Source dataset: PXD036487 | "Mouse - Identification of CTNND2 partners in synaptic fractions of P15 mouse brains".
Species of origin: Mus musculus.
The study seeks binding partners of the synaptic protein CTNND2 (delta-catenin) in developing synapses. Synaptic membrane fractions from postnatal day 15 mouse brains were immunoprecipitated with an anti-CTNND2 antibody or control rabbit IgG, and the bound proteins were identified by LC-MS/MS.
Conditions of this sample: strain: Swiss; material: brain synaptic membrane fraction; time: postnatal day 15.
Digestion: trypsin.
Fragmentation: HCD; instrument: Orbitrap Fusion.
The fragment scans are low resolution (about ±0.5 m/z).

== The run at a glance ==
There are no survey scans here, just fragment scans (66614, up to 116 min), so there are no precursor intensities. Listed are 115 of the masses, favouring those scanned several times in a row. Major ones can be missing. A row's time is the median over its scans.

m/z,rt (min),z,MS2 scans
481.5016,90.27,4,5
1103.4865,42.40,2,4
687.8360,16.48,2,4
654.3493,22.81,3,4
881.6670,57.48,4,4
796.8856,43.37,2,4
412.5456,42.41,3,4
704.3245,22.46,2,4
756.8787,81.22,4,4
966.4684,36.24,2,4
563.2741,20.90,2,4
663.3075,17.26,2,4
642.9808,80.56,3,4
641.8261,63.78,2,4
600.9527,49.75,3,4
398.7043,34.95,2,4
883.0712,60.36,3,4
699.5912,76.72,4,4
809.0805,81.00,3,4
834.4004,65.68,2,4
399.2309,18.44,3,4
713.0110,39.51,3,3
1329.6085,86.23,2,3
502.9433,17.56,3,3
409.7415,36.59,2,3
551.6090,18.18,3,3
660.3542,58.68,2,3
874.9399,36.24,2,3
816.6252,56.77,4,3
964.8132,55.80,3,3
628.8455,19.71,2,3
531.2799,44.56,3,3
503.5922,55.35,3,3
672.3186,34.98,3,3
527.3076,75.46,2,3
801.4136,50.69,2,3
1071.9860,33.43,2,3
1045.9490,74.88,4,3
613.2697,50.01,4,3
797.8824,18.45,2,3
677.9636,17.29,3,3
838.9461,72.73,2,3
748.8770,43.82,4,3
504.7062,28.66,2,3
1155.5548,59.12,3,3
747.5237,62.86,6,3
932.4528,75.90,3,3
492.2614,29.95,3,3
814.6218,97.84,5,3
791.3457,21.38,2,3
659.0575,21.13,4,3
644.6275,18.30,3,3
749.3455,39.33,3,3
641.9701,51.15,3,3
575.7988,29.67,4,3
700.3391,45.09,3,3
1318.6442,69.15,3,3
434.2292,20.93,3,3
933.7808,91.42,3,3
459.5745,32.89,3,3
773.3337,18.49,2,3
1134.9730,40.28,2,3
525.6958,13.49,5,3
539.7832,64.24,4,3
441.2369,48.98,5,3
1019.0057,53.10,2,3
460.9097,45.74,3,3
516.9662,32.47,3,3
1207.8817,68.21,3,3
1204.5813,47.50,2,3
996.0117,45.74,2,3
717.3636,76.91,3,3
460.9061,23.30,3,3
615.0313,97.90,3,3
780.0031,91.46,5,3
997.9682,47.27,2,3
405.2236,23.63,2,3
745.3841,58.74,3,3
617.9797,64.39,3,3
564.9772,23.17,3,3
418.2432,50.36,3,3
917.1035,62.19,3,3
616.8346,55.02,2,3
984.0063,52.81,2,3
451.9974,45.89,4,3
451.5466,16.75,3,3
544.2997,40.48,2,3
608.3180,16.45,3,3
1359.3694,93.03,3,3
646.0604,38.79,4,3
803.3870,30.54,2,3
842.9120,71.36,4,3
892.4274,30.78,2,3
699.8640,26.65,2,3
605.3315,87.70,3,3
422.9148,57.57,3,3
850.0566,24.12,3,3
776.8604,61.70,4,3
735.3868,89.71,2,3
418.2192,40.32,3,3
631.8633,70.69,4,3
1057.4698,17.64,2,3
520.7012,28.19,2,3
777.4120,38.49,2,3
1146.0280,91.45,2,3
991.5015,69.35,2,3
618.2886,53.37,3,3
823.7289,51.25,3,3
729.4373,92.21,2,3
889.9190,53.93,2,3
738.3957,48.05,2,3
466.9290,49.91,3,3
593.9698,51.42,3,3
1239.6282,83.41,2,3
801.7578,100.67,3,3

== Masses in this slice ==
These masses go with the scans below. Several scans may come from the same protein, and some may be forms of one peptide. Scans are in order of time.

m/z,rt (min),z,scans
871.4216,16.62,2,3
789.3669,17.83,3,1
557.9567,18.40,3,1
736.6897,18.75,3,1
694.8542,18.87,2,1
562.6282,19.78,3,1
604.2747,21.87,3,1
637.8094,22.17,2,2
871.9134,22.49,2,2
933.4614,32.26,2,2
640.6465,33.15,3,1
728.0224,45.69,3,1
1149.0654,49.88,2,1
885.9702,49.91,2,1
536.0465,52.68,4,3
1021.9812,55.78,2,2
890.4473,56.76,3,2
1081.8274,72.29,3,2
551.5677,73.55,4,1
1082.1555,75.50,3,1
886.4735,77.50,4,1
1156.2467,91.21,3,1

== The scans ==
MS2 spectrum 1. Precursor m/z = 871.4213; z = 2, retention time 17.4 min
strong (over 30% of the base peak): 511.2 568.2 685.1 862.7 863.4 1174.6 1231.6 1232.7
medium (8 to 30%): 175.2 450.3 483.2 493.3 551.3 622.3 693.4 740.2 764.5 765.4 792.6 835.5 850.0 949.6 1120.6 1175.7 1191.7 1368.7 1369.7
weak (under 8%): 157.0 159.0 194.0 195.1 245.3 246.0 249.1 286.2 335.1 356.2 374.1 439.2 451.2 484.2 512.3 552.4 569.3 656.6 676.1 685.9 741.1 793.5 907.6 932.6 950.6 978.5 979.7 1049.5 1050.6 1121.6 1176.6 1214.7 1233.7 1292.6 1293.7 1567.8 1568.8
Interpreted peaks:
y1 +R: 175.2
y3 +FQ: 450.3
y4 +T: 551.3
y5 +A: 622.3
y6 +A: 693.4
y7 +A: 764.5
y8 +A: 835.5
y9 +N: 949.6
y11 +PQ: 1174.6
y12 +G: 1231.6
y13 +H: 1368.7
y13²⁺: 685.1
y15²⁺ +SQ: 792.6
b2 +TG: 159.0
b4 +SQ: 374.1
b5 +H: 511.2
b6 +G: 568.2
b9 +PQN: 907.6
b10 +A: 978.5
b11 +A: 1049.5
b12 +A: 1120.6
b13 +A: 1191.7
b14 +T: 1292.6
b16 +FQ: 1567.8
y2-NH3: 286.2
y9-NH3: 932.6
y12-NH3: 1214.7
y14-H2O²⁺: 740.2
b4-H2O: 356.2
b5-H2O: 493.3
a5: 483.2
prec-H2O²⁺: 862.7
b5 13C: 512.3
y4 13C: 552.4
b6 13C: 569.3
y9 13C: 950.6
b10 13C: 979.7
b11 13C: 1050.6
b12 13C: 1121.6
y11 13C: 1175.7
y12 13C: 1232.7
b14 13C: 1293.7
y13 13C: 1369.7
b16 13C: 1568.8
What it could be:
#1 TGSQHGPQNAAAATFQR	near certain
From: Catenin delta-2 (Ctnnd2, O35927)

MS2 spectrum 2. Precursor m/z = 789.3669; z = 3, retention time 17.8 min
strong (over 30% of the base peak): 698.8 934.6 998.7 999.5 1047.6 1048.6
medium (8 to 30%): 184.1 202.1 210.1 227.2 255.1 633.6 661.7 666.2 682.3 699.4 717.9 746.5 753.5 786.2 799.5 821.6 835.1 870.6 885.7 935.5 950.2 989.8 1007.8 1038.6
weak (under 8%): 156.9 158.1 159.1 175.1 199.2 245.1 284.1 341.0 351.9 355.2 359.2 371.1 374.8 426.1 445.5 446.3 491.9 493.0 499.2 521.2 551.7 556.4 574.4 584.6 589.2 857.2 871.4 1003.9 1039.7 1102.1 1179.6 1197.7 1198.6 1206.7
Interpreted peaks:
y1 +R: 175.1
y3 +PS: 359.2
y4 +S: 446.3
y5 +Q: 574.4
y6²⁺ +K: 351.9
y7 +P: 799.5
y12²⁺: 682.3
y13²⁺ +A: 717.9
y14²⁺ +A: 753.5
y15²⁺ +Y: 835.1
y16²⁺ +A: 870.6
y18²⁺ +GA: 934.6
b3 +GGS: 202.1
b6 +APE: 499.2
y15-H3PO4²⁺: 786.2
y16-H3PO4²⁺: 821.6
y17-H3PO4²⁺: 857.2
y18-H3PO4²⁺: 885.7
y19-H3PO4²⁺: 950.2
y20-H2O²⁺: 1038.6
b3-H2O: 184.1
b4-H2O: 255.1
b22-H3PO4²⁺: 1003.9
y20³⁺ or b23-H3PO4³⁺: 698.8
y20-H3PO4²⁺ or y19²⁺: 998.7
y20²⁺ or b23-H3PO4²⁺: 1047.6
What it could be:
#1 GGSAPEGAAYAAPRGSS(ph)PKQSPSR	very likely
#2 GGSAPEGAAYAAPRGS(ph)SPKQSPSR	long shot
From: Catenin delta-2 (Ctnnd2, O35927)

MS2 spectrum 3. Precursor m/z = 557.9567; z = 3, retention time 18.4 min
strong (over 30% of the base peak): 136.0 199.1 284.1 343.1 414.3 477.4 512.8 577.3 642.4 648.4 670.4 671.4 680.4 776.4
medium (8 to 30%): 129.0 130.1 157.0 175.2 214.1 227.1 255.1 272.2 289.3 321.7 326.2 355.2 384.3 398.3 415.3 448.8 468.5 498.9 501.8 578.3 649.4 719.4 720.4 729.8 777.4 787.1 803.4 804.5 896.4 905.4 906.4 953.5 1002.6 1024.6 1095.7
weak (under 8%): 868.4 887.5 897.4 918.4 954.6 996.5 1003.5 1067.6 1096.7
Interpreted peaks:
y1 +R: 175.2
y2 +P: 272.2
y3 +A: 343.1
y4 +A: 414.3
y5 +Y: 577.3
y5²⁺: 289.3
y6 +A: 648.4
y7 +A: 719.4
y8 +G: 776.4
y9 +E: 905.4
y10 +P: 1002.6
y10²⁺: 501.8
b3 +LQR: 398.3
b7: 670.4
b8²⁺ +P: 384.3
b9 +E: 896.4
b9²⁺: 448.8
b10 +G: 953.5
b10²⁺: 477.4
b11 +A: 1024.6
b11²⁺: 512.8
b12 +A: 1095.7
y1-H2O: 157.0
y2-NH3: 255.1
y3-NH3: 326.2
y9-H2O: 887.5
b10-H2O²⁺: 468.5
a2: 214.1
a7: 642.4
a11: 996.5
a12: 1067.6
imm(Y): 136.0
y4 13C: 415.3
y5 13C: 578.3
y6 13C: 649.4
b7 13C: 671.4
y7 13C: 720.4
y8 13C: 777.4
y9 13C: 906.4
b10 13C: 954.6
y10 13C: 1003.5
b12 13C: 1096.7
What it could be:
#1 LQRGGSAPEGAAYAAPR	near certain
From: Catenin delta-2 (Ctnnd2, O35927)

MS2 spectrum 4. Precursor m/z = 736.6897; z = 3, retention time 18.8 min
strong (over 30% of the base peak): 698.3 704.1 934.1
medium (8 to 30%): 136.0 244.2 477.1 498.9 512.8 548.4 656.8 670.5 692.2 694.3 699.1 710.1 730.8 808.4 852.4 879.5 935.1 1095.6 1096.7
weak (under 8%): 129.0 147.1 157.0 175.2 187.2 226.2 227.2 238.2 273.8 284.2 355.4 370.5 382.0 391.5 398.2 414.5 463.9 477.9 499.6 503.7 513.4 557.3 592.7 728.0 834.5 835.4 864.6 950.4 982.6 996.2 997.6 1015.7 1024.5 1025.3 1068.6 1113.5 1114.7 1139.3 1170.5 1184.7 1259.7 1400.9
Compared with scan 3, this peptide measures about 536.20 Da heavier. The peaks in common include that scan's b3, b7, b10²⁺, b11 and b11²⁺. Shifted by that mass, divided by the ion's charge: that scan's y2 to 808.4 (y7 here), y3 to 879.5 (y8 here), y4 to 950.4 (y9 here), y5 to 1113.5 (y10 here), y5²⁺ to 557.3 (y10²⁺ here).
Interpreted peaks:
y1 +K: 147.1
y2 +P: 244.2
y7: 808.4
y8 +A: 879.5
y9 +A: 950.4
y10 +Y: 1113.5
y10²⁺: 557.3
y11 +A: 1184.7
b3 +LQR: 398.2
b7: 670.5
b10²⁺ +PEG: 477.1
b11 +A: 1024.5
b11²⁺: 512.8
b12²⁺ +A: 548.4
b15 +YAA: 1400.9
y2-H2O: 226.2
y6-NH3: 694.3
y8-H3PO4²⁺: 391.5
y9-H3PO4: 852.4
y10-H3PO4: 1015.7
b15-H2O²⁺: 692.2
b20-H3PO4²⁺: 934.1
b21-H3PO4²⁺: 982.6
b12 or y10-H2O: 1095.6
prec-H3PO4³⁺: 704.1
prec-H2O³⁺: 730.8
imm(Y): 136.0
b11 13C: 1025.3
y10 13C: 1114.7
What it could be:
#1 LQRGGSAPEGAAYAAPRGSS(ph)PK	very likely
From: Catenin delta-2 (Ctnnd2, O35927)

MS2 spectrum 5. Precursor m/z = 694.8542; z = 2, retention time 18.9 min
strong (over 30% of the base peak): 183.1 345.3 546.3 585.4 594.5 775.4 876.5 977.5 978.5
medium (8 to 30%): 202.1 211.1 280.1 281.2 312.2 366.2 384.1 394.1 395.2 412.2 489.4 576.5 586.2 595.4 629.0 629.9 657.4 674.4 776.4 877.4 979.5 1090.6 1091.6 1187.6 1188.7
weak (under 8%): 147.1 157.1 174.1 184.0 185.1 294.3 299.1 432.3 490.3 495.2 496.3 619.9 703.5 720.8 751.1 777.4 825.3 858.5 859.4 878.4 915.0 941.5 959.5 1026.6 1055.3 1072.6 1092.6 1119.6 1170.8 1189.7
Interpreted peaks:
y1 +K: 147.1
y3 +PT: 345.3
y4 +S: 432.3
y6 +GG: 546.3
y7 +Q: 674.4
y8 +T: 775.4
y9 +T: 876.5
y10 +T: 977.5
y11 +L: 1090.6
y12 +P: 1187.6
y12²⁺: 594.5
b3 +GGS: 202.1
b4 +P: 299.1
b5 +L: 412.2
y9-H2O: 858.5
y10-H2O: 959.5
y11-H2O: 1072.6
y12-H2O²⁺: 585.4
y13-H2O²⁺: 629.0
b5-H2O: 394.1
b5-NH3: 395.2
b6-H2O: 495.2
b9-H2O: 825.3
b12-H2O: 1026.6
a3: 174.1
y10²⁺ or y5: 489.4
y14-H2O²⁺ or y7-NH3: 657.4
y8 13C: 776.4
y9 13C: 877.4
y10 13C: 978.5
y11 13C: 1091.6
y12 13C: 1188.7
What it could be:
#1 GGSPLTTTQGGSPTK	near certain
From: Catenin delta-2 (Ctnnd2, O35927)

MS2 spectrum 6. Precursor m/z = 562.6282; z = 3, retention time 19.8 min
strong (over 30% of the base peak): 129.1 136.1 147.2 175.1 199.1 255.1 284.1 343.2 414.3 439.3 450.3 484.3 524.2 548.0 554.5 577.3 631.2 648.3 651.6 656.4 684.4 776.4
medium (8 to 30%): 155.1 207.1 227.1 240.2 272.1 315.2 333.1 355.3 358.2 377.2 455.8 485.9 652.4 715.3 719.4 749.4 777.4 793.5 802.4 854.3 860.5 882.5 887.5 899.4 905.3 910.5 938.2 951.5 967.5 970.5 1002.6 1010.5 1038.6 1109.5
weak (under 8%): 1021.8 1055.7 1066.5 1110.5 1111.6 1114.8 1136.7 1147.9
Compared with scan 3, the neutral mass is about 14.01 Da heavier. The peaks in common include that scan's y3, y4, y5, y6, y7, y8, y9 and y10. Moved by the same mass, divided by the ion's charge: scan 3's b7 to 684.4, b9 to 910.5, b9²⁺ to 455.8, b10 to 967.5, b10²⁺ to 484.3.
Interpreted peaks:
y1 +R: 175.1
y2 +P: 272.1
y3 +A: 343.2
y4 +A: 414.3
y5 +Y: 577.3
y6 +A: 648.3
y7 +A: 719.4
y8 +G: 776.4
y9 +E: 905.3
y10 +P: 1002.6
b7: 684.4
b9 +PE: 910.5
b9²⁺: 455.8
b10 +G: 967.5
b10²⁺: 484.3
b11 +A: 1038.6
b12 +A: 1109.5
y11-H2O: 1055.7
imm(Y): 136.1
y8 13C: 777.4
b12 13C: 1110.5
What it could be:
#1 LQR(me)GGSAPEGAAYAAPR	likely
From: Catenin delta-2 (Ctnnd2, O35927), if the peptide is right

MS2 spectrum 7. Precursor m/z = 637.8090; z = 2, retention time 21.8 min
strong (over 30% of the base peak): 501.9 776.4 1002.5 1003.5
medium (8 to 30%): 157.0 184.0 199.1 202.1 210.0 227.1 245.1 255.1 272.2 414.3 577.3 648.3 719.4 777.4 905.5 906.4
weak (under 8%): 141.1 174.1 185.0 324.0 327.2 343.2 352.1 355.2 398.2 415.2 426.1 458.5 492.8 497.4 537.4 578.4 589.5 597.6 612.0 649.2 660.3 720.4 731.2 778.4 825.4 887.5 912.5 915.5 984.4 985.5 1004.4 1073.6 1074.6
Compared with scan 3, the neutral mass is about 397.24 Da lighter. Recurring here: scan 3's y4, y5, y6, y7, y8, y9, y10 and y10²⁺.
Interpreted peaks:
y2 +PR: 272.2
y3 +A: 343.2
y4 +A: 414.3
y5 +Y: 577.3
y6 +A: 648.3
y7 +A: 719.4
y8 +G: 776.4
y9 +E: 905.5
y10 +P: 1002.5
y10²⁺: 501.9
y11²⁺ +A: 537.4
b3 +GGS: 202.1
y9-H2O: 887.5
y10-H2O: 984.4
y10-H2O²⁺: 492.8
b3-H2O: 184.0
b5-H2O: 352.1
a3: 174.1
a4: 245.1
b4-H2O or y2-NH3: 255.1
y4 13C: 415.2
y5 13C: 578.4
y6 13C: 649.2
y7 13C: 720.4
y8 13C: 777.4
y9 13C: 906.4
What it could be:
#1 GGSAPEGAAYAAPR	near certain
From: Catenin delta-2 (Ctnnd2, O35927)

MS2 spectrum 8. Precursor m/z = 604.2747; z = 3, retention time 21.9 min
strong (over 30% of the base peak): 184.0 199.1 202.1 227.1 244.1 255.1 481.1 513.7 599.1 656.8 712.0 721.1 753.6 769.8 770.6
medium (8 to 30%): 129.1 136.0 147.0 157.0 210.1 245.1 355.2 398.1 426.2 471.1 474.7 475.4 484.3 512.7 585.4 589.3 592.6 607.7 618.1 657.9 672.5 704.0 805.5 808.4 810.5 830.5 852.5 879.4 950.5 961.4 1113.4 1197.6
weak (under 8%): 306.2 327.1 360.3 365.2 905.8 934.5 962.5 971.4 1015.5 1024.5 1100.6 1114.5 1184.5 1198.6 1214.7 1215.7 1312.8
Compared with scan 4, this peptide measures about 397.24 Da lighter. The peaks in common include scan 4's y1, y2, y7, y8, y9, y10 and y11.
Interpreted peaks:
y1 +K: 147.0
y2 +P: 244.1
y7: 808.4
y8 +A: 879.4
y9 +A: 950.5
y10 +Y: 1113.4
y11 +A: 1184.5
y11²⁺: 592.6
y13 +GA: 1312.8
y13²⁺: 656.8
y15²⁺ +PE: 769.8
y15³⁺: 513.7
y16²⁺ +A: 805.5
y18³⁺ +GS: 585.4
b3 +GGS: 202.1
b13: 1100.6
y1-H2O: 129.1
y9-H3PO4: 852.5
y10-H3PO4: 1015.5
y13-H3PO4: 1214.7
y13-H3PO4²⁺: 607.7
y14-H3PO4²⁺: 672.5
b3-H2O: 184.0
b4-H2O: 255.1
y15-H3PO4²⁺ or y14²⁺: 721.1
imm(Y): 136.0
y10 13C: 1114.5
y13-H3PO4 13C: 1215.7
What it could be:
#1 GGSAPEGAAYAAPRGSS(ph)PK	very likely
From: Catenin delta-2 (Ctnnd2, O35927)

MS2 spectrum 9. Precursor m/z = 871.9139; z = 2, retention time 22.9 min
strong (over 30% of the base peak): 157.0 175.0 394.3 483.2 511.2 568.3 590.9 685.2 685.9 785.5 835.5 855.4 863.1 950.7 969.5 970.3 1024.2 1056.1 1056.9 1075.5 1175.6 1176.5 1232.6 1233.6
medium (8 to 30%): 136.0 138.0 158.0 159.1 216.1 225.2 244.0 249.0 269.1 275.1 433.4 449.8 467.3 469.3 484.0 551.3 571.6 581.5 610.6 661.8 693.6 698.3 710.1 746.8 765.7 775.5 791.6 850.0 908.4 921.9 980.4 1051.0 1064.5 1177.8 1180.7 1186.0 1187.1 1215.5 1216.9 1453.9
Compared with scan 1, the neutral mass is about 0.99 Da heavier. Recurring here: that scan's b2, b5, b6, y1, y4, y6, y8 and y13²⁺.
Interpreted peaks:
y1 +R: 175.0
y4 +TFQ: 551.3
y6 +AA: 693.6
y8 +AA: 835.5
y11 +PQN(deam): 1175.6
y12 +G: 1232.6
y13²⁺ +H: 685.2
b2 +TG: 159.1
b5 +SQH: 511.2
b6 +G: 568.3
b9 +PQN(deam): 908.4
y12-NH3: 1215.5
a5: 483.2
prec-H2O²⁺: 863.1
y11 13C: 1176.5
y12 13C: 1233.6
What it could be:
#1 TGSQHGPQN(deam)AAAATFQR	very likely
From: Catenin delta-2 (Ctnnd2, O35927)

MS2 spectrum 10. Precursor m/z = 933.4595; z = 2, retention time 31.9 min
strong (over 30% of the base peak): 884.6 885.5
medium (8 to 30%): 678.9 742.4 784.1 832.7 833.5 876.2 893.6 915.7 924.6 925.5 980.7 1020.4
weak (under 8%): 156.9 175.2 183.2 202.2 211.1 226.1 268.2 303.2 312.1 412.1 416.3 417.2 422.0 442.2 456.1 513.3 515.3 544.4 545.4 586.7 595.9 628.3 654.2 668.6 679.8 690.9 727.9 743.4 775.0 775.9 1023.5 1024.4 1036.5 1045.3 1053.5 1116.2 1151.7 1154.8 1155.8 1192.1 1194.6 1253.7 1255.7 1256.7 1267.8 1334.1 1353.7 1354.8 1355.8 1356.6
Relative to scan 5, this peptide measures about 477.21 Da heavier. The peaks in common include that scan's b3 and b5. Shifted by that mass: that scan's y6 to 1023.5 (y9 here), y9 to 1353.7 (y12 here).
Interpreted peaks:
y1 +R: 175.2
y2 +Q: 303.2
y3 +L: 416.3
y4 +K: 544.4
y6 +PT: 742.4
y9 +GGS(ph): 1023.5
y12 +TTQ: 1353.7
y13²⁺ +T: 727.9
b3 +GGS: 202.2
b5 +PL: 412.1
b6 +T: 513.3
y10-H3PO4: 1053.5
y11-H3PO4: 1154.8
y12-H3PO4: 1255.7
y13-H3PO4: 1356.6
y13-H3PO4²⁺: 678.9
y15-H3PO4²⁺: 784.1
prec-H3PO4²⁺: 884.6
prec-H2O²⁺: 924.6
y6 13C: 743.4
y9 13C: 1024.4
y12-H3PO4 13C: 1256.7
y12 13C: 1354.8
What it could be:
#1 GGSPLTTTQGGS(ph)PTKLQR	very likely
From: Catenin delta-2 (Ctnnd2, O35927)

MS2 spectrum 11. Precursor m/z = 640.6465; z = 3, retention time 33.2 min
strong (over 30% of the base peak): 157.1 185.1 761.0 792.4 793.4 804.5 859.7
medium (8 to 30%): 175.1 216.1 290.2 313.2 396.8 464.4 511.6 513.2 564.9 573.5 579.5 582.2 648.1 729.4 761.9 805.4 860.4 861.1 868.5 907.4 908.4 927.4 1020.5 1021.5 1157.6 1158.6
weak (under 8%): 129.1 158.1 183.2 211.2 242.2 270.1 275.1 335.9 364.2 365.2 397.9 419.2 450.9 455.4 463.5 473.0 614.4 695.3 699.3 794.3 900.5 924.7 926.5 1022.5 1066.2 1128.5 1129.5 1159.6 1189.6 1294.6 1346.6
Interpreted peaks:
y1 +R: 175.1
y2 +D: 290.2
y3 +E: 419.2
y4 +Y: 582.2
y5 +I: 695.3
y6 +P: 792.4
y6²⁺: 396.8
y7 +D: 907.4
y8 +I: 1020.5
y9 +H: 1157.6
y9²⁺: 579.5
y10 +H: 1294.6
y10²⁺: 648.1
y12²⁺ +PE: 761.0
y13²⁺ +S: 804.5
y14²⁺ +Q: 868.5
b2 +AL: 185.1
b3 +Q: 313.2
b8: 900.5
b8²⁺: 450.9
b10 +ID: 1128.5
b10²⁺: 564.9
a2 or y1-H2O: 157.1
y6 13C: 793.4
y7 13C: 908.4
y8 13C: 1021.5
b10 13C: 1129.5
y9 13C: 1158.6
What it could be:
#1 ALQSPEHHIDPIYEDR	near certain
From: Catenin delta-2 (Ctnnd2, O35927)

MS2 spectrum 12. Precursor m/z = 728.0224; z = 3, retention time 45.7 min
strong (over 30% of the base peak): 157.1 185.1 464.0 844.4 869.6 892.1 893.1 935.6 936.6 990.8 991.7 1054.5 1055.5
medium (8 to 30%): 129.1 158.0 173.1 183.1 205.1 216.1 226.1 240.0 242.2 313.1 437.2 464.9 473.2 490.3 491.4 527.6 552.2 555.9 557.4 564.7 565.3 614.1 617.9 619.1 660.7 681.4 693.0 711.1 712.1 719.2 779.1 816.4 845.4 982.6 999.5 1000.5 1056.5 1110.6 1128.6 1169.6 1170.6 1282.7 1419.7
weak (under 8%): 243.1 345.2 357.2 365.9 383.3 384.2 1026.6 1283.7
Against scan 11, the neutral mass is about 262.13 Da heavier. The peaks in common include that scan's b2, b3, b10 and b10²⁺. Shifted by that mass: scan 11's y1 to 437.2 (y3 here), y2 to 552.2 (y4 here), y3 to 681.4 (y5 here), y4 to 844.4 (y6 here), y6 to 1054.5 (y8 here).
Interpreted peaks:
y3 +RVY: 437.2
y4 +D: 552.2
y5 +E: 681.4
y6 +Y: 844.4
y8 +PI: 1054.5
y9 +D: 1169.6
y10 +I: 1282.7
y11 +H: 1419.7
y12²⁺ +H: 779.1
y14²⁺ +PE: 892.1
y15²⁺ +S: 935.6
y16²⁺ +Q: 999.5
b2 +AL: 185.1
b3 +Q: 313.1
b10: 1128.6
b10²⁺: 564.7
b4-NH3: 383.3
b10-H2O: 1110.6
b10-H2O²⁺: 555.9
a2: 157.1
b12-H2O²⁺ or y16-H2O³⁺: 660.7
y6 13C: 845.4
y8 13C: 1055.5
y9 13C: 1170.6
y10 13C: 1283.7
What it could be:
#1 ALQSPEHHIDPIYEDRVY	near certain
From: Catenin delta-2 (Ctnnd2, O35927)

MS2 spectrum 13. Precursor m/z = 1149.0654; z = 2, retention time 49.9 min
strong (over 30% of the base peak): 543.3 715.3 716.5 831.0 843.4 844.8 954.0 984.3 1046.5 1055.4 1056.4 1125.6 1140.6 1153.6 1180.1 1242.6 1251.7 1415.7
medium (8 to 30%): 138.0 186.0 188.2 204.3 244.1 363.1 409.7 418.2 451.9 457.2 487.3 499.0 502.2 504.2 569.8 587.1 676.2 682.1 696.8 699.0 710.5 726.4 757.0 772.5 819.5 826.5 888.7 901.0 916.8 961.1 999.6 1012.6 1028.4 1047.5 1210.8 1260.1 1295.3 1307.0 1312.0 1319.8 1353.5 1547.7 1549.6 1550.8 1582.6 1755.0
Interpreted peaks:
y3 +SEK: 363.1
y7: 715.3
y8 +Q: 843.4
y10 +PD: 1055.4
y12 +PV: 1251.7
y17: 1755.0
b6: 543.3
b11: 1046.5
b13 +PV: 1242.6
b16 +PDQ: 1582.6
y5-NH3: 504.2
b9-H2O: 826.5
b11-H2O: 1028.4
b12-H2O: 1125.6
y7 13C: 716.5
b11 13C: 1047.5
y10 13C: 1056.4
What it could be:
#1 KQSGAAPFGAMPVPDQPPSASEK	very likely
From: Catenin delta-2 (Ctnnd2, O35927)

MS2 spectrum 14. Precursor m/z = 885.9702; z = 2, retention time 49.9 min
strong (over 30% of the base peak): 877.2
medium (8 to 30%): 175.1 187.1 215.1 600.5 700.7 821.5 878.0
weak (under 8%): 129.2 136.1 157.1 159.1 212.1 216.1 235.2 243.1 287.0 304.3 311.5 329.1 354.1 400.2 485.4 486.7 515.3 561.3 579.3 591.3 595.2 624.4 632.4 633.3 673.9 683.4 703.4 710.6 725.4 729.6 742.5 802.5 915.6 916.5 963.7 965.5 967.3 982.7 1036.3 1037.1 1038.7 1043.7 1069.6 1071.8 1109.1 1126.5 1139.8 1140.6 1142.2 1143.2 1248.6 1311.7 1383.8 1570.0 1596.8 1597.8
Interpreted peaks:
y1 +R: 175.1
y2 +E: 304.3
y5 +SQL: 632.4
y6 +A: 703.4
y7 +V: 802.5
y8 +I: 915.6
y9 +Q: 1043.7
y10²⁺ +R: 600.5
y12²⁺ +AE: 700.7
y14²⁺ +LE: 821.5
b2 +EL: 243.1
b14: 1596.8
y1-H2O: 157.1
y3-NH3: 400.2
y11-NH3: 1311.7
b3-H2O: 354.1
a2: 215.1
prec-H2O²⁺: 877.2
What it could be:
#1 ELEAERQIVASQLER	near certain
From: Catenin delta-2 (Ctnnd2, O35927)

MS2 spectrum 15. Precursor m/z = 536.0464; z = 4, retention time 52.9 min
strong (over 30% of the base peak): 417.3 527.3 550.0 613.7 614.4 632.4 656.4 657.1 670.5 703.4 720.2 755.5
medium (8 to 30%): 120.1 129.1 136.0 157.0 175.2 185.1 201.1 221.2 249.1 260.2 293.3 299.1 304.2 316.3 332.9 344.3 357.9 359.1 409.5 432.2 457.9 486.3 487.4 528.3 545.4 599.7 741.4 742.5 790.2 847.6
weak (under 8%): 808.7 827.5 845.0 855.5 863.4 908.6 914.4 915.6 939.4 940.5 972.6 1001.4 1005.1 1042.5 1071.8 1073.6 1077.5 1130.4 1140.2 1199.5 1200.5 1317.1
Relative to scan 14, the neutral mass is about 370.23 Da heavier. Recurring here: that scan's y1, y2, y5 and y6.
Interpreted peaks:
y1 +R: 175.2
y2 +E: 304.2
y3 +L: 417.3
y4 +Q: 545.4
y5 +S: 632.4
y6 +A: 703.4
b9²⁺: 550.0
b11²⁺ +QI: 670.5
b12²⁺ +V: 720.2
b13²⁺ +A: 755.5
b15²⁺ +SQ: 863.4
b14-H2O²⁺: 790.2
b16³⁺ or b10²⁺: 613.7
What it could be:
#1 LTRELEAERQIVASQLER	near certain
From: Catenin delta-2 (Ctnnd2, O35927)

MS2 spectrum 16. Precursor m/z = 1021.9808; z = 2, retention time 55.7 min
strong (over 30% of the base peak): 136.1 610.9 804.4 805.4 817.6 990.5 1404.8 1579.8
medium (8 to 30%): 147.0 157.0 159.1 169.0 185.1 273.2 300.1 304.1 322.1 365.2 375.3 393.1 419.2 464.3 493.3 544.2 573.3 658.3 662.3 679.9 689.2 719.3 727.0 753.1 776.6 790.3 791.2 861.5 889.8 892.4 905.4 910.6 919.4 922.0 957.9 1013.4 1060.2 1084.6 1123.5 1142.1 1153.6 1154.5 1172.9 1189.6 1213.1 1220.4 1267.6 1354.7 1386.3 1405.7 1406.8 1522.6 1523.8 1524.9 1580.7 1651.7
Interpreted peaks:
y1 +Q: 147.0
y4 +RQL: 544.2
y6 +PY: 804.4
y7 +D: 919.4
y8 +A: 990.5
y9 +Y: 1153.6
y10 +N: 1267.6
y11 +S: 1354.7
y13 +PA: 1522.6
y14 +G: 1579.8
y14²⁺: 790.3
y16²⁺ +AA: 861.5
b2 +AS: 159.1
b3 +Y: 322.1
b4 +A: 393.1
b5 +A: 464.3
b8 +GPA: 689.2
b17²⁺: 892.4
b3-H2O: 304.1
b4-H2O: 375.3
a4: 365.2
a6: 493.3
imm(Y): 136.1
y6 13C: 805.4
y14 13C: 1580.7
What it could be:
#1 ASYAAGPASNYADPYRQLQ	near certain
From: Catenin delta-2 (Ctnnd2, O35927)

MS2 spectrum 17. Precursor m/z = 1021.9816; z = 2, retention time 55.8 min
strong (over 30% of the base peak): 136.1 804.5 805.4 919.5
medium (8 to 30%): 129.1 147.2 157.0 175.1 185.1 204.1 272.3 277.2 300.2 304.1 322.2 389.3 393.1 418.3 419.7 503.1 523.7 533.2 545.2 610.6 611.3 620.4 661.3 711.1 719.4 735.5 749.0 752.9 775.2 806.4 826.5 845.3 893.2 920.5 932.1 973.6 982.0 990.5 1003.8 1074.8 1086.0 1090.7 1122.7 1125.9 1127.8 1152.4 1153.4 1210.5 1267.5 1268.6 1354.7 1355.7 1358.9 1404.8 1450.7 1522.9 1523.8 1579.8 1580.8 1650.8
The same precursor as scan 16 and at about the same time. Recurring here: scan 16's y1, y6, y7, y8, y10, y11, y13 and y14.
Interpreted peaks:
y1 +Q: 147.2
y6: 804.5
y7 +D: 919.5
y8 +A: 990.5
y10 +NY: 1267.5
y11 +S: 1354.7
y13 +PA: 1522.9
y14 +G: 1579.8
y15 +A: 1650.8
b3 +ASY: 322.2
b4 +A: 393.1
y1-H2O: 129.1
y8-NH3: 973.6
a8: 661.3
imm(Y): 136.1
y6 13C: 805.4
y7 13C: 920.5
y10 13C: 1268.6
y11 13C: 1355.7
y13 13C: 1523.8
y14 13C: 1580.8
What it could be:
#1 ASYAAGPASNYADPYRQLQ	near certain
From: Catenin delta-2 (Ctnnd2, O35927)

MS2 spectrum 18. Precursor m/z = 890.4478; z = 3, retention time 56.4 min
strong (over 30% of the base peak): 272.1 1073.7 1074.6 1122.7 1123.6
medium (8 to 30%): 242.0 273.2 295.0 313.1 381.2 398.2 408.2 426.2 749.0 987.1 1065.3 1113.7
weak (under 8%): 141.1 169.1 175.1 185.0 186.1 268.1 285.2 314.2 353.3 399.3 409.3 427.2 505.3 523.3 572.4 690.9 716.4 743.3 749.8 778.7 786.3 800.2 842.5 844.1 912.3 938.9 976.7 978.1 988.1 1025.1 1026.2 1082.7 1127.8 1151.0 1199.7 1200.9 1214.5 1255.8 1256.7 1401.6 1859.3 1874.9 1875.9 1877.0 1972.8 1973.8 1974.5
Interpreted peaks:
y1 +R: 175.1
y2 +P: 272.1
y20²⁺: 1122.7
y20³⁺: 749.0
y22²⁺ +AL: 1214.5
y23³⁺ +P: 842.5
b3 +SGP: 242.0
b4 +A: 313.1
b5 +L: 426.2
b6 +P: 523.3
y18-H3PO4²⁺: 976.7
y19-H3PO4²⁺: 1025.1
y19-H2O²⁺: 1065.3
y20-H2O²⁺: 1113.7
b4-H2O: 295.0
b5-H2O: 408.2
b6-H2O: 505.3
b23-H3PO4²⁺: 1151.0
a4: 285.2
a5: 398.2
y20-H3PO4²⁺ or y19²⁺: 1073.7
b5-H2O 13C: 409.3
b5 13C: 427.2
What it could be:
#1 SGPALPPEGTLARS(ph)PSIDSIQKDPR	toss-up
#2 SGPALPPEGTLARSPSIDS(ph)IQKDPR	long shot
#3 SGPALPPEGTLARSPS(ph)IDSIQKDPR	long shot
#4 SGPALPPEGT(ph)LARSPSIDSIQKDPR	long shot
From: Catenin delta-2 (Ctnnd2, O35927)

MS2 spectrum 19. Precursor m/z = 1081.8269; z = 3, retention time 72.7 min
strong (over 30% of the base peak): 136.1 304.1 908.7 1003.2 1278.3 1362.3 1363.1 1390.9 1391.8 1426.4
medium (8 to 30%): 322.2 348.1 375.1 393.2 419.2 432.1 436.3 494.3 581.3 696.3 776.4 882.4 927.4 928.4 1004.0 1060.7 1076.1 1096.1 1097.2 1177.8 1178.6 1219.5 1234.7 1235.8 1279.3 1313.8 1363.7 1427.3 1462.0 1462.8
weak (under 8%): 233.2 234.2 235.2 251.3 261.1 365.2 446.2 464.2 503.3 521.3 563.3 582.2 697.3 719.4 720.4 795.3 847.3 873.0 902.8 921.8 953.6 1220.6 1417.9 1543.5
Against scan 16, the neutral mass is about 1200.51 Da heavier. Shared peaks include scan 16's b3, b4 and b5. Moved by the same mass, divided by the ion's charge: scan 16's y14²⁺ to 1390.9 (y25²⁺ here), y16²⁺ to 1462.0 (y27²⁺ here).
Interpreted peaks:
y2 +SK: 234.2
y4 +PY: 494.3
y5 +S: 581.3
y6 +D: 696.3
y7 +V: 795.3
y8 +S: 882.4
y9 +A: 953.6
y11 +YC: 1219.5
y15²⁺: 873.0
y17²⁺ +PY: 1003.2
y18²⁺ +D: 1060.7
y19²⁺ +A: 1096.1
y20²⁺ +Y: 1177.8
y21²⁺ +N: 1234.7
y22²⁺ +S: 1278.3
y23²⁺ +A: 1313.8
y24²⁺ +P: 1362.3
y24³⁺: 908.7
y25²⁺ +G: 1390.9
y25³⁺: 927.4
y26²⁺ +A: 1426.4
y27²⁺ +A: 1462.0
y28²⁺ +Y: 1543.5
b3 +ASY: 322.2
b4 +A: 393.2
b5 +A: 464.2
b6 +G: 521.3
b6²⁺: 261.1
b9 +PAS: 776.4
y5-H2O: 563.3
b3-H2O: 304.1
b4-H2O: 375.1
b5-H2O: 446.2
b6-H2O: 503.3
a4: 365.2
a5: 436.3
prec-H2O³⁺: 1076.1
imm(Y): 136.1
y5 13C: 582.2
y6 13C: 697.3
y11 13C: 1220.6
What it could be:
#1 ASYAAGPASNYADPYRQLQYCASVDSPYSK	near certain
From: Catenin delta-2 (Ctnnd2, O35927)

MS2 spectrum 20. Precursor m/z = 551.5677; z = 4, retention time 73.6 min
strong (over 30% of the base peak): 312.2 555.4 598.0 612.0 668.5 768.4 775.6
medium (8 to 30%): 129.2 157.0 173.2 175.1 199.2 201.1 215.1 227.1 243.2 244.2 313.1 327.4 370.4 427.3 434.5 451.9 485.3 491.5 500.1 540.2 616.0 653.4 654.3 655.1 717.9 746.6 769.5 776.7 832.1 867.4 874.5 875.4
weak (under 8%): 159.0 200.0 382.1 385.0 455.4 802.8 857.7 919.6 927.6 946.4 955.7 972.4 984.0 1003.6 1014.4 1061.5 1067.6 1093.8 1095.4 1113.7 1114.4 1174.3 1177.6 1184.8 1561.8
Interpreted peaks:
y1 +R: 175.1
y2 +H: 312.2
y3 +D: 427.3
y4 +L: 540.2
y5 +L: 653.4
y5²⁺: 327.4
y6 +D: 768.4
y6²⁺: 385.0
y7 +V: 867.4
y9 +LL: 1093.8
b2 +AE: 201.1
b9²⁺: 491.5
b10²⁺ +Q: 555.4
b11²⁺ +L: 612.0
b13²⁺ +LV: 717.9
b14²⁺ +D: 775.6
b15²⁺ +L: 832.1
b17²⁺ +LD: 946.4
b18²⁺ +H: 1014.4
a2: 173.2
y7²⁺ or b8²⁺: 434.5
y6 13C: 769.5
What it could be:
#1 AEIRRQGGIQLLVDLLDHR with an M+1 precursor	near certain
From: Catenin delta-2 (Ctnnd2, O35927)

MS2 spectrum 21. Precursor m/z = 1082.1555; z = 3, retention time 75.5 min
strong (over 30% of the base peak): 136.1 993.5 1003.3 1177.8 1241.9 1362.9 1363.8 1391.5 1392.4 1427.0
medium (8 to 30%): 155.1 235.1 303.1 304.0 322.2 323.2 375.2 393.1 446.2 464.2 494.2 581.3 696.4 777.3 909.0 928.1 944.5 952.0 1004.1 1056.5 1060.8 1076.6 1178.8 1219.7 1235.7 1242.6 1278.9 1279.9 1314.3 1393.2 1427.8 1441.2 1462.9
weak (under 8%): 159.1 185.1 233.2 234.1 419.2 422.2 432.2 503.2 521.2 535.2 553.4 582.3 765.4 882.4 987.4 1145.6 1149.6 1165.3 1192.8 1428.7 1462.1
Interpreted peaks:
y2 +SK: 234.1
y4 +PY: 494.2
y5 +S: 581.3
y6 +D: 696.4
y8 +SV: 882.4
y10 +CA: 1056.5
y11 +Y: 1219.7
y17²⁺: 1003.3
y18²⁺ +D: 1060.8
y20²⁺ +YA: 1177.8
y22²⁺ +SN: 1278.9
y23²⁺ +A: 1314.3
y24²⁺ +P: 1362.9
y24³⁺: 909.0
y25²⁺ +G: 1391.5
y25³⁺: 928.1
y26²⁺ +A: 1427.0
y27²⁺ +A: 1462.1
b2 +AS: 159.1
b3 +Y: 322.2
b4 +A: 393.1
b5 +A: 464.2
b6 +G: 521.2
y7-H2O: 777.3
b3-H2O: 304.0
b4-H2O: 375.2
b5-H2O: 446.2
b6-H2O: 503.2
imm(Y): 136.1
y5 13C: 582.3
What it could be:
#1 ASYAAGPASNYADPYRQ(deam)LQYCASVDSPYSK	toss-up
#2 ASYAAGPASNYADPYRQLQ(deam)YCASVDSPYSK	long shot
#3 ASYAAGPASN(deam)YADPYRQLQYCASVDSPYSK	long shot
From: Catenin delta-2 (Ctnnd2, O35927)

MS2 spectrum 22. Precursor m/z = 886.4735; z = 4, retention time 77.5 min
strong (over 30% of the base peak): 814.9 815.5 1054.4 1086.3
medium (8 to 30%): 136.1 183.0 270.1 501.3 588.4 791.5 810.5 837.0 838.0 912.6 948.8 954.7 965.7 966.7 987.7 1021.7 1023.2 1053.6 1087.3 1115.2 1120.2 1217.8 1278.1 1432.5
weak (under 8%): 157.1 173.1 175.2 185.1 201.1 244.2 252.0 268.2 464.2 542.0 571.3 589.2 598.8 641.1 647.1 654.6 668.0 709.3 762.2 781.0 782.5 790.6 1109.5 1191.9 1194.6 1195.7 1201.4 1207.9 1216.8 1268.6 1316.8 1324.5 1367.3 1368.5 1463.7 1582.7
Interpreted peaks:
y1 +R: 175.2
y4 +PTK: 501.3
y5 +S: 588.4
y11: 1194.6
y17²⁺: 912.6
y20²⁺ +PIH: 1086.3
y23²⁺ +SSS: 1216.8
y26²⁺ +STI: 1367.3
y27³⁺ +Q: 954.7
y28³⁺ +V: 987.7
y30³⁺ +PT: 1053.6
y32³⁺ +SP: 1115.2
b2 +VT: 201.1
b8: 810.5
y1-H2O: 157.1
y5-NH3: 571.3
b2-H2O: 183.0
b3-H2O: 270.1
b5-H2O: 464.2
b13-NH3: 1268.6
a2: 173.1
imm(Y): 136.1
What it could be:
#1 VTSPPTVQSTISSSPIHQLSSTIGTYATLSPTKR	near certain
From: Catenin delta-2 (Ctnnd2, O35927)

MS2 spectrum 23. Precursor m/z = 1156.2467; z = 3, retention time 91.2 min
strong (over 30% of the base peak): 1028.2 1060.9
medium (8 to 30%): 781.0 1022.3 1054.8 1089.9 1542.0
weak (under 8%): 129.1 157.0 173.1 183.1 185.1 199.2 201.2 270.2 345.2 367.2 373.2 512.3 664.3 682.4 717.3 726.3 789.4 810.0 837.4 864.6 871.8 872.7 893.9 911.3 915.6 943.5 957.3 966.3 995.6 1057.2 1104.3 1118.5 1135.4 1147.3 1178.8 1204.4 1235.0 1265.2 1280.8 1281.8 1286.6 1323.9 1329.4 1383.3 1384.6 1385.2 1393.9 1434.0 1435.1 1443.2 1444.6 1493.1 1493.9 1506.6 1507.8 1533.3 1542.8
Relative to scan 22, this peptide measures about 76.15 Da lighter. Shared peaks include scan 22's b2. Moved by the same mass, divided by the ion's charge: that scan's y5 to 512.3 (y4 here), y11 to 1118.5 (y10 here), y23²⁺ to 1178.8 (y22²⁺ here), y26²⁺ to 1329.4 (y25²⁺ here), y32³⁺ to 1089.9 (y31³⁺ here).
Interpreted peaks:
y3 +PTK: 345.2
y4 +S(ph): 512.3
y6 +TL: 726.3
y10: 1118.5
y14: 1506.6
y22²⁺: 1178.8
y23²⁺ +I: 1235.0
y25²⁺ +ST: 1329.4
y29²⁺: 1542.0
y30³⁺ +P: 1060.9
y31³⁺ +S: 1089.9
b2 +VT: 201.2
b7: 682.4
y1-H2O: 129.1
y29-H2O³⁺: 1022.3
y30-H2O³⁺: 1054.8
b2-H2O: 183.1
b3-H2O: 270.2
b4-H2O: 367.2
b7-H2O: 664.3
y29³⁺ or y30-H3PO4³⁺: 1028.2
What it could be:
#1 VTSPPTVQSTISSSPIHQLSSTIGTYATLS(ph)PTK	very likely
From: Catenin delta-2 (Ctnnd2, O35927)

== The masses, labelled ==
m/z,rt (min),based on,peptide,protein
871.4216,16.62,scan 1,TGSQHGPQNAAAATFQR,Ctnnd2
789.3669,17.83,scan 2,GGSAPEGAAYAAPRGSS(ph)PKQSPSR (site uncertain),Ctnnd2
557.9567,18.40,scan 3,LQRGGSAPEGAAYAAPR,Ctnnd2
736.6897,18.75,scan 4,LQRGGSAPEGAAYAAPRGSS(ph)PK,Ctnnd2
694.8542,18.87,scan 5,GGSPLTTTQGGSPTK,Ctnnd2
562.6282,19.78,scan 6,LQR(me)GGSAPEGAAYAAPR (uncertain),"Ctnnd2, if the peptide is right"
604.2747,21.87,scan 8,GGSAPEGAAYAAPRGSS(ph)PK,Ctnnd2
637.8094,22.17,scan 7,GGSAPEGAAYAAPR,Ctnnd2
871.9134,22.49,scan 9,TGSQHGPQN(deam)AAAATFQR,Ctnnd2
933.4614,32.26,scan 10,GGSPLTTTQGGS(ph)PTKLQR,Ctnnd2
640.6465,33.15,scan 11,ALQSPEHHIDPIYEDR,Ctnnd2
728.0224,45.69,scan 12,ALQSPEHHIDPIYEDRVY,Ctnnd2
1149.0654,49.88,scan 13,KQSGAAPFGAMPVPDQPPSASEK,Ctnnd2
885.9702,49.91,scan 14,ELEAERQIVASQLER,Ctnnd2
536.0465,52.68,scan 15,LTRELEAERQIVASQLER,Ctnnd2
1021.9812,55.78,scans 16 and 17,ASYAAGPASNYADPYRQLQ,Ctnnd2
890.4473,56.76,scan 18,SGPALPPEGTLARS(ph)PSIDSIQKDPR (site uncertain),Ctnnd2
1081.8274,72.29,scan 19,ASYAAGPASNYADPYRQLQYCASVDSPYSK,Ctnnd2
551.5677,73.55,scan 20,AEIRRQGGIQLLVDLLDHR with an M+1 precursor,Ctnnd2
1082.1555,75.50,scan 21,ASYAAGPASNYADPYRQ(deam)LQYCASVDSPYSK (site uncertain),Ctnnd2
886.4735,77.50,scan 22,VTSPPTVQSTISSSPIHQLSSTIGTYATLSPTKR,Ctnnd2
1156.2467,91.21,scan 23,VTSPPTVQSTISSSPIHQLSSTIGTYATLS(ph)PTK,Ctnnd2

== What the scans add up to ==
- Scans 1, 2, 3, 4, 5, 7, 8, 9, 10, 11, 12, 13, 14, 15, 16, 17, 18, 19, 20, 21, 22 and 23: 19 peptides of Catenin delta-2 (Ctnnd2, O35927). These scans cover residues 5-27, 65-82, 262-303, 328-361, 409-426, 469-540 and 583-601 of its 1247 residues. Scan 6 may belong here too.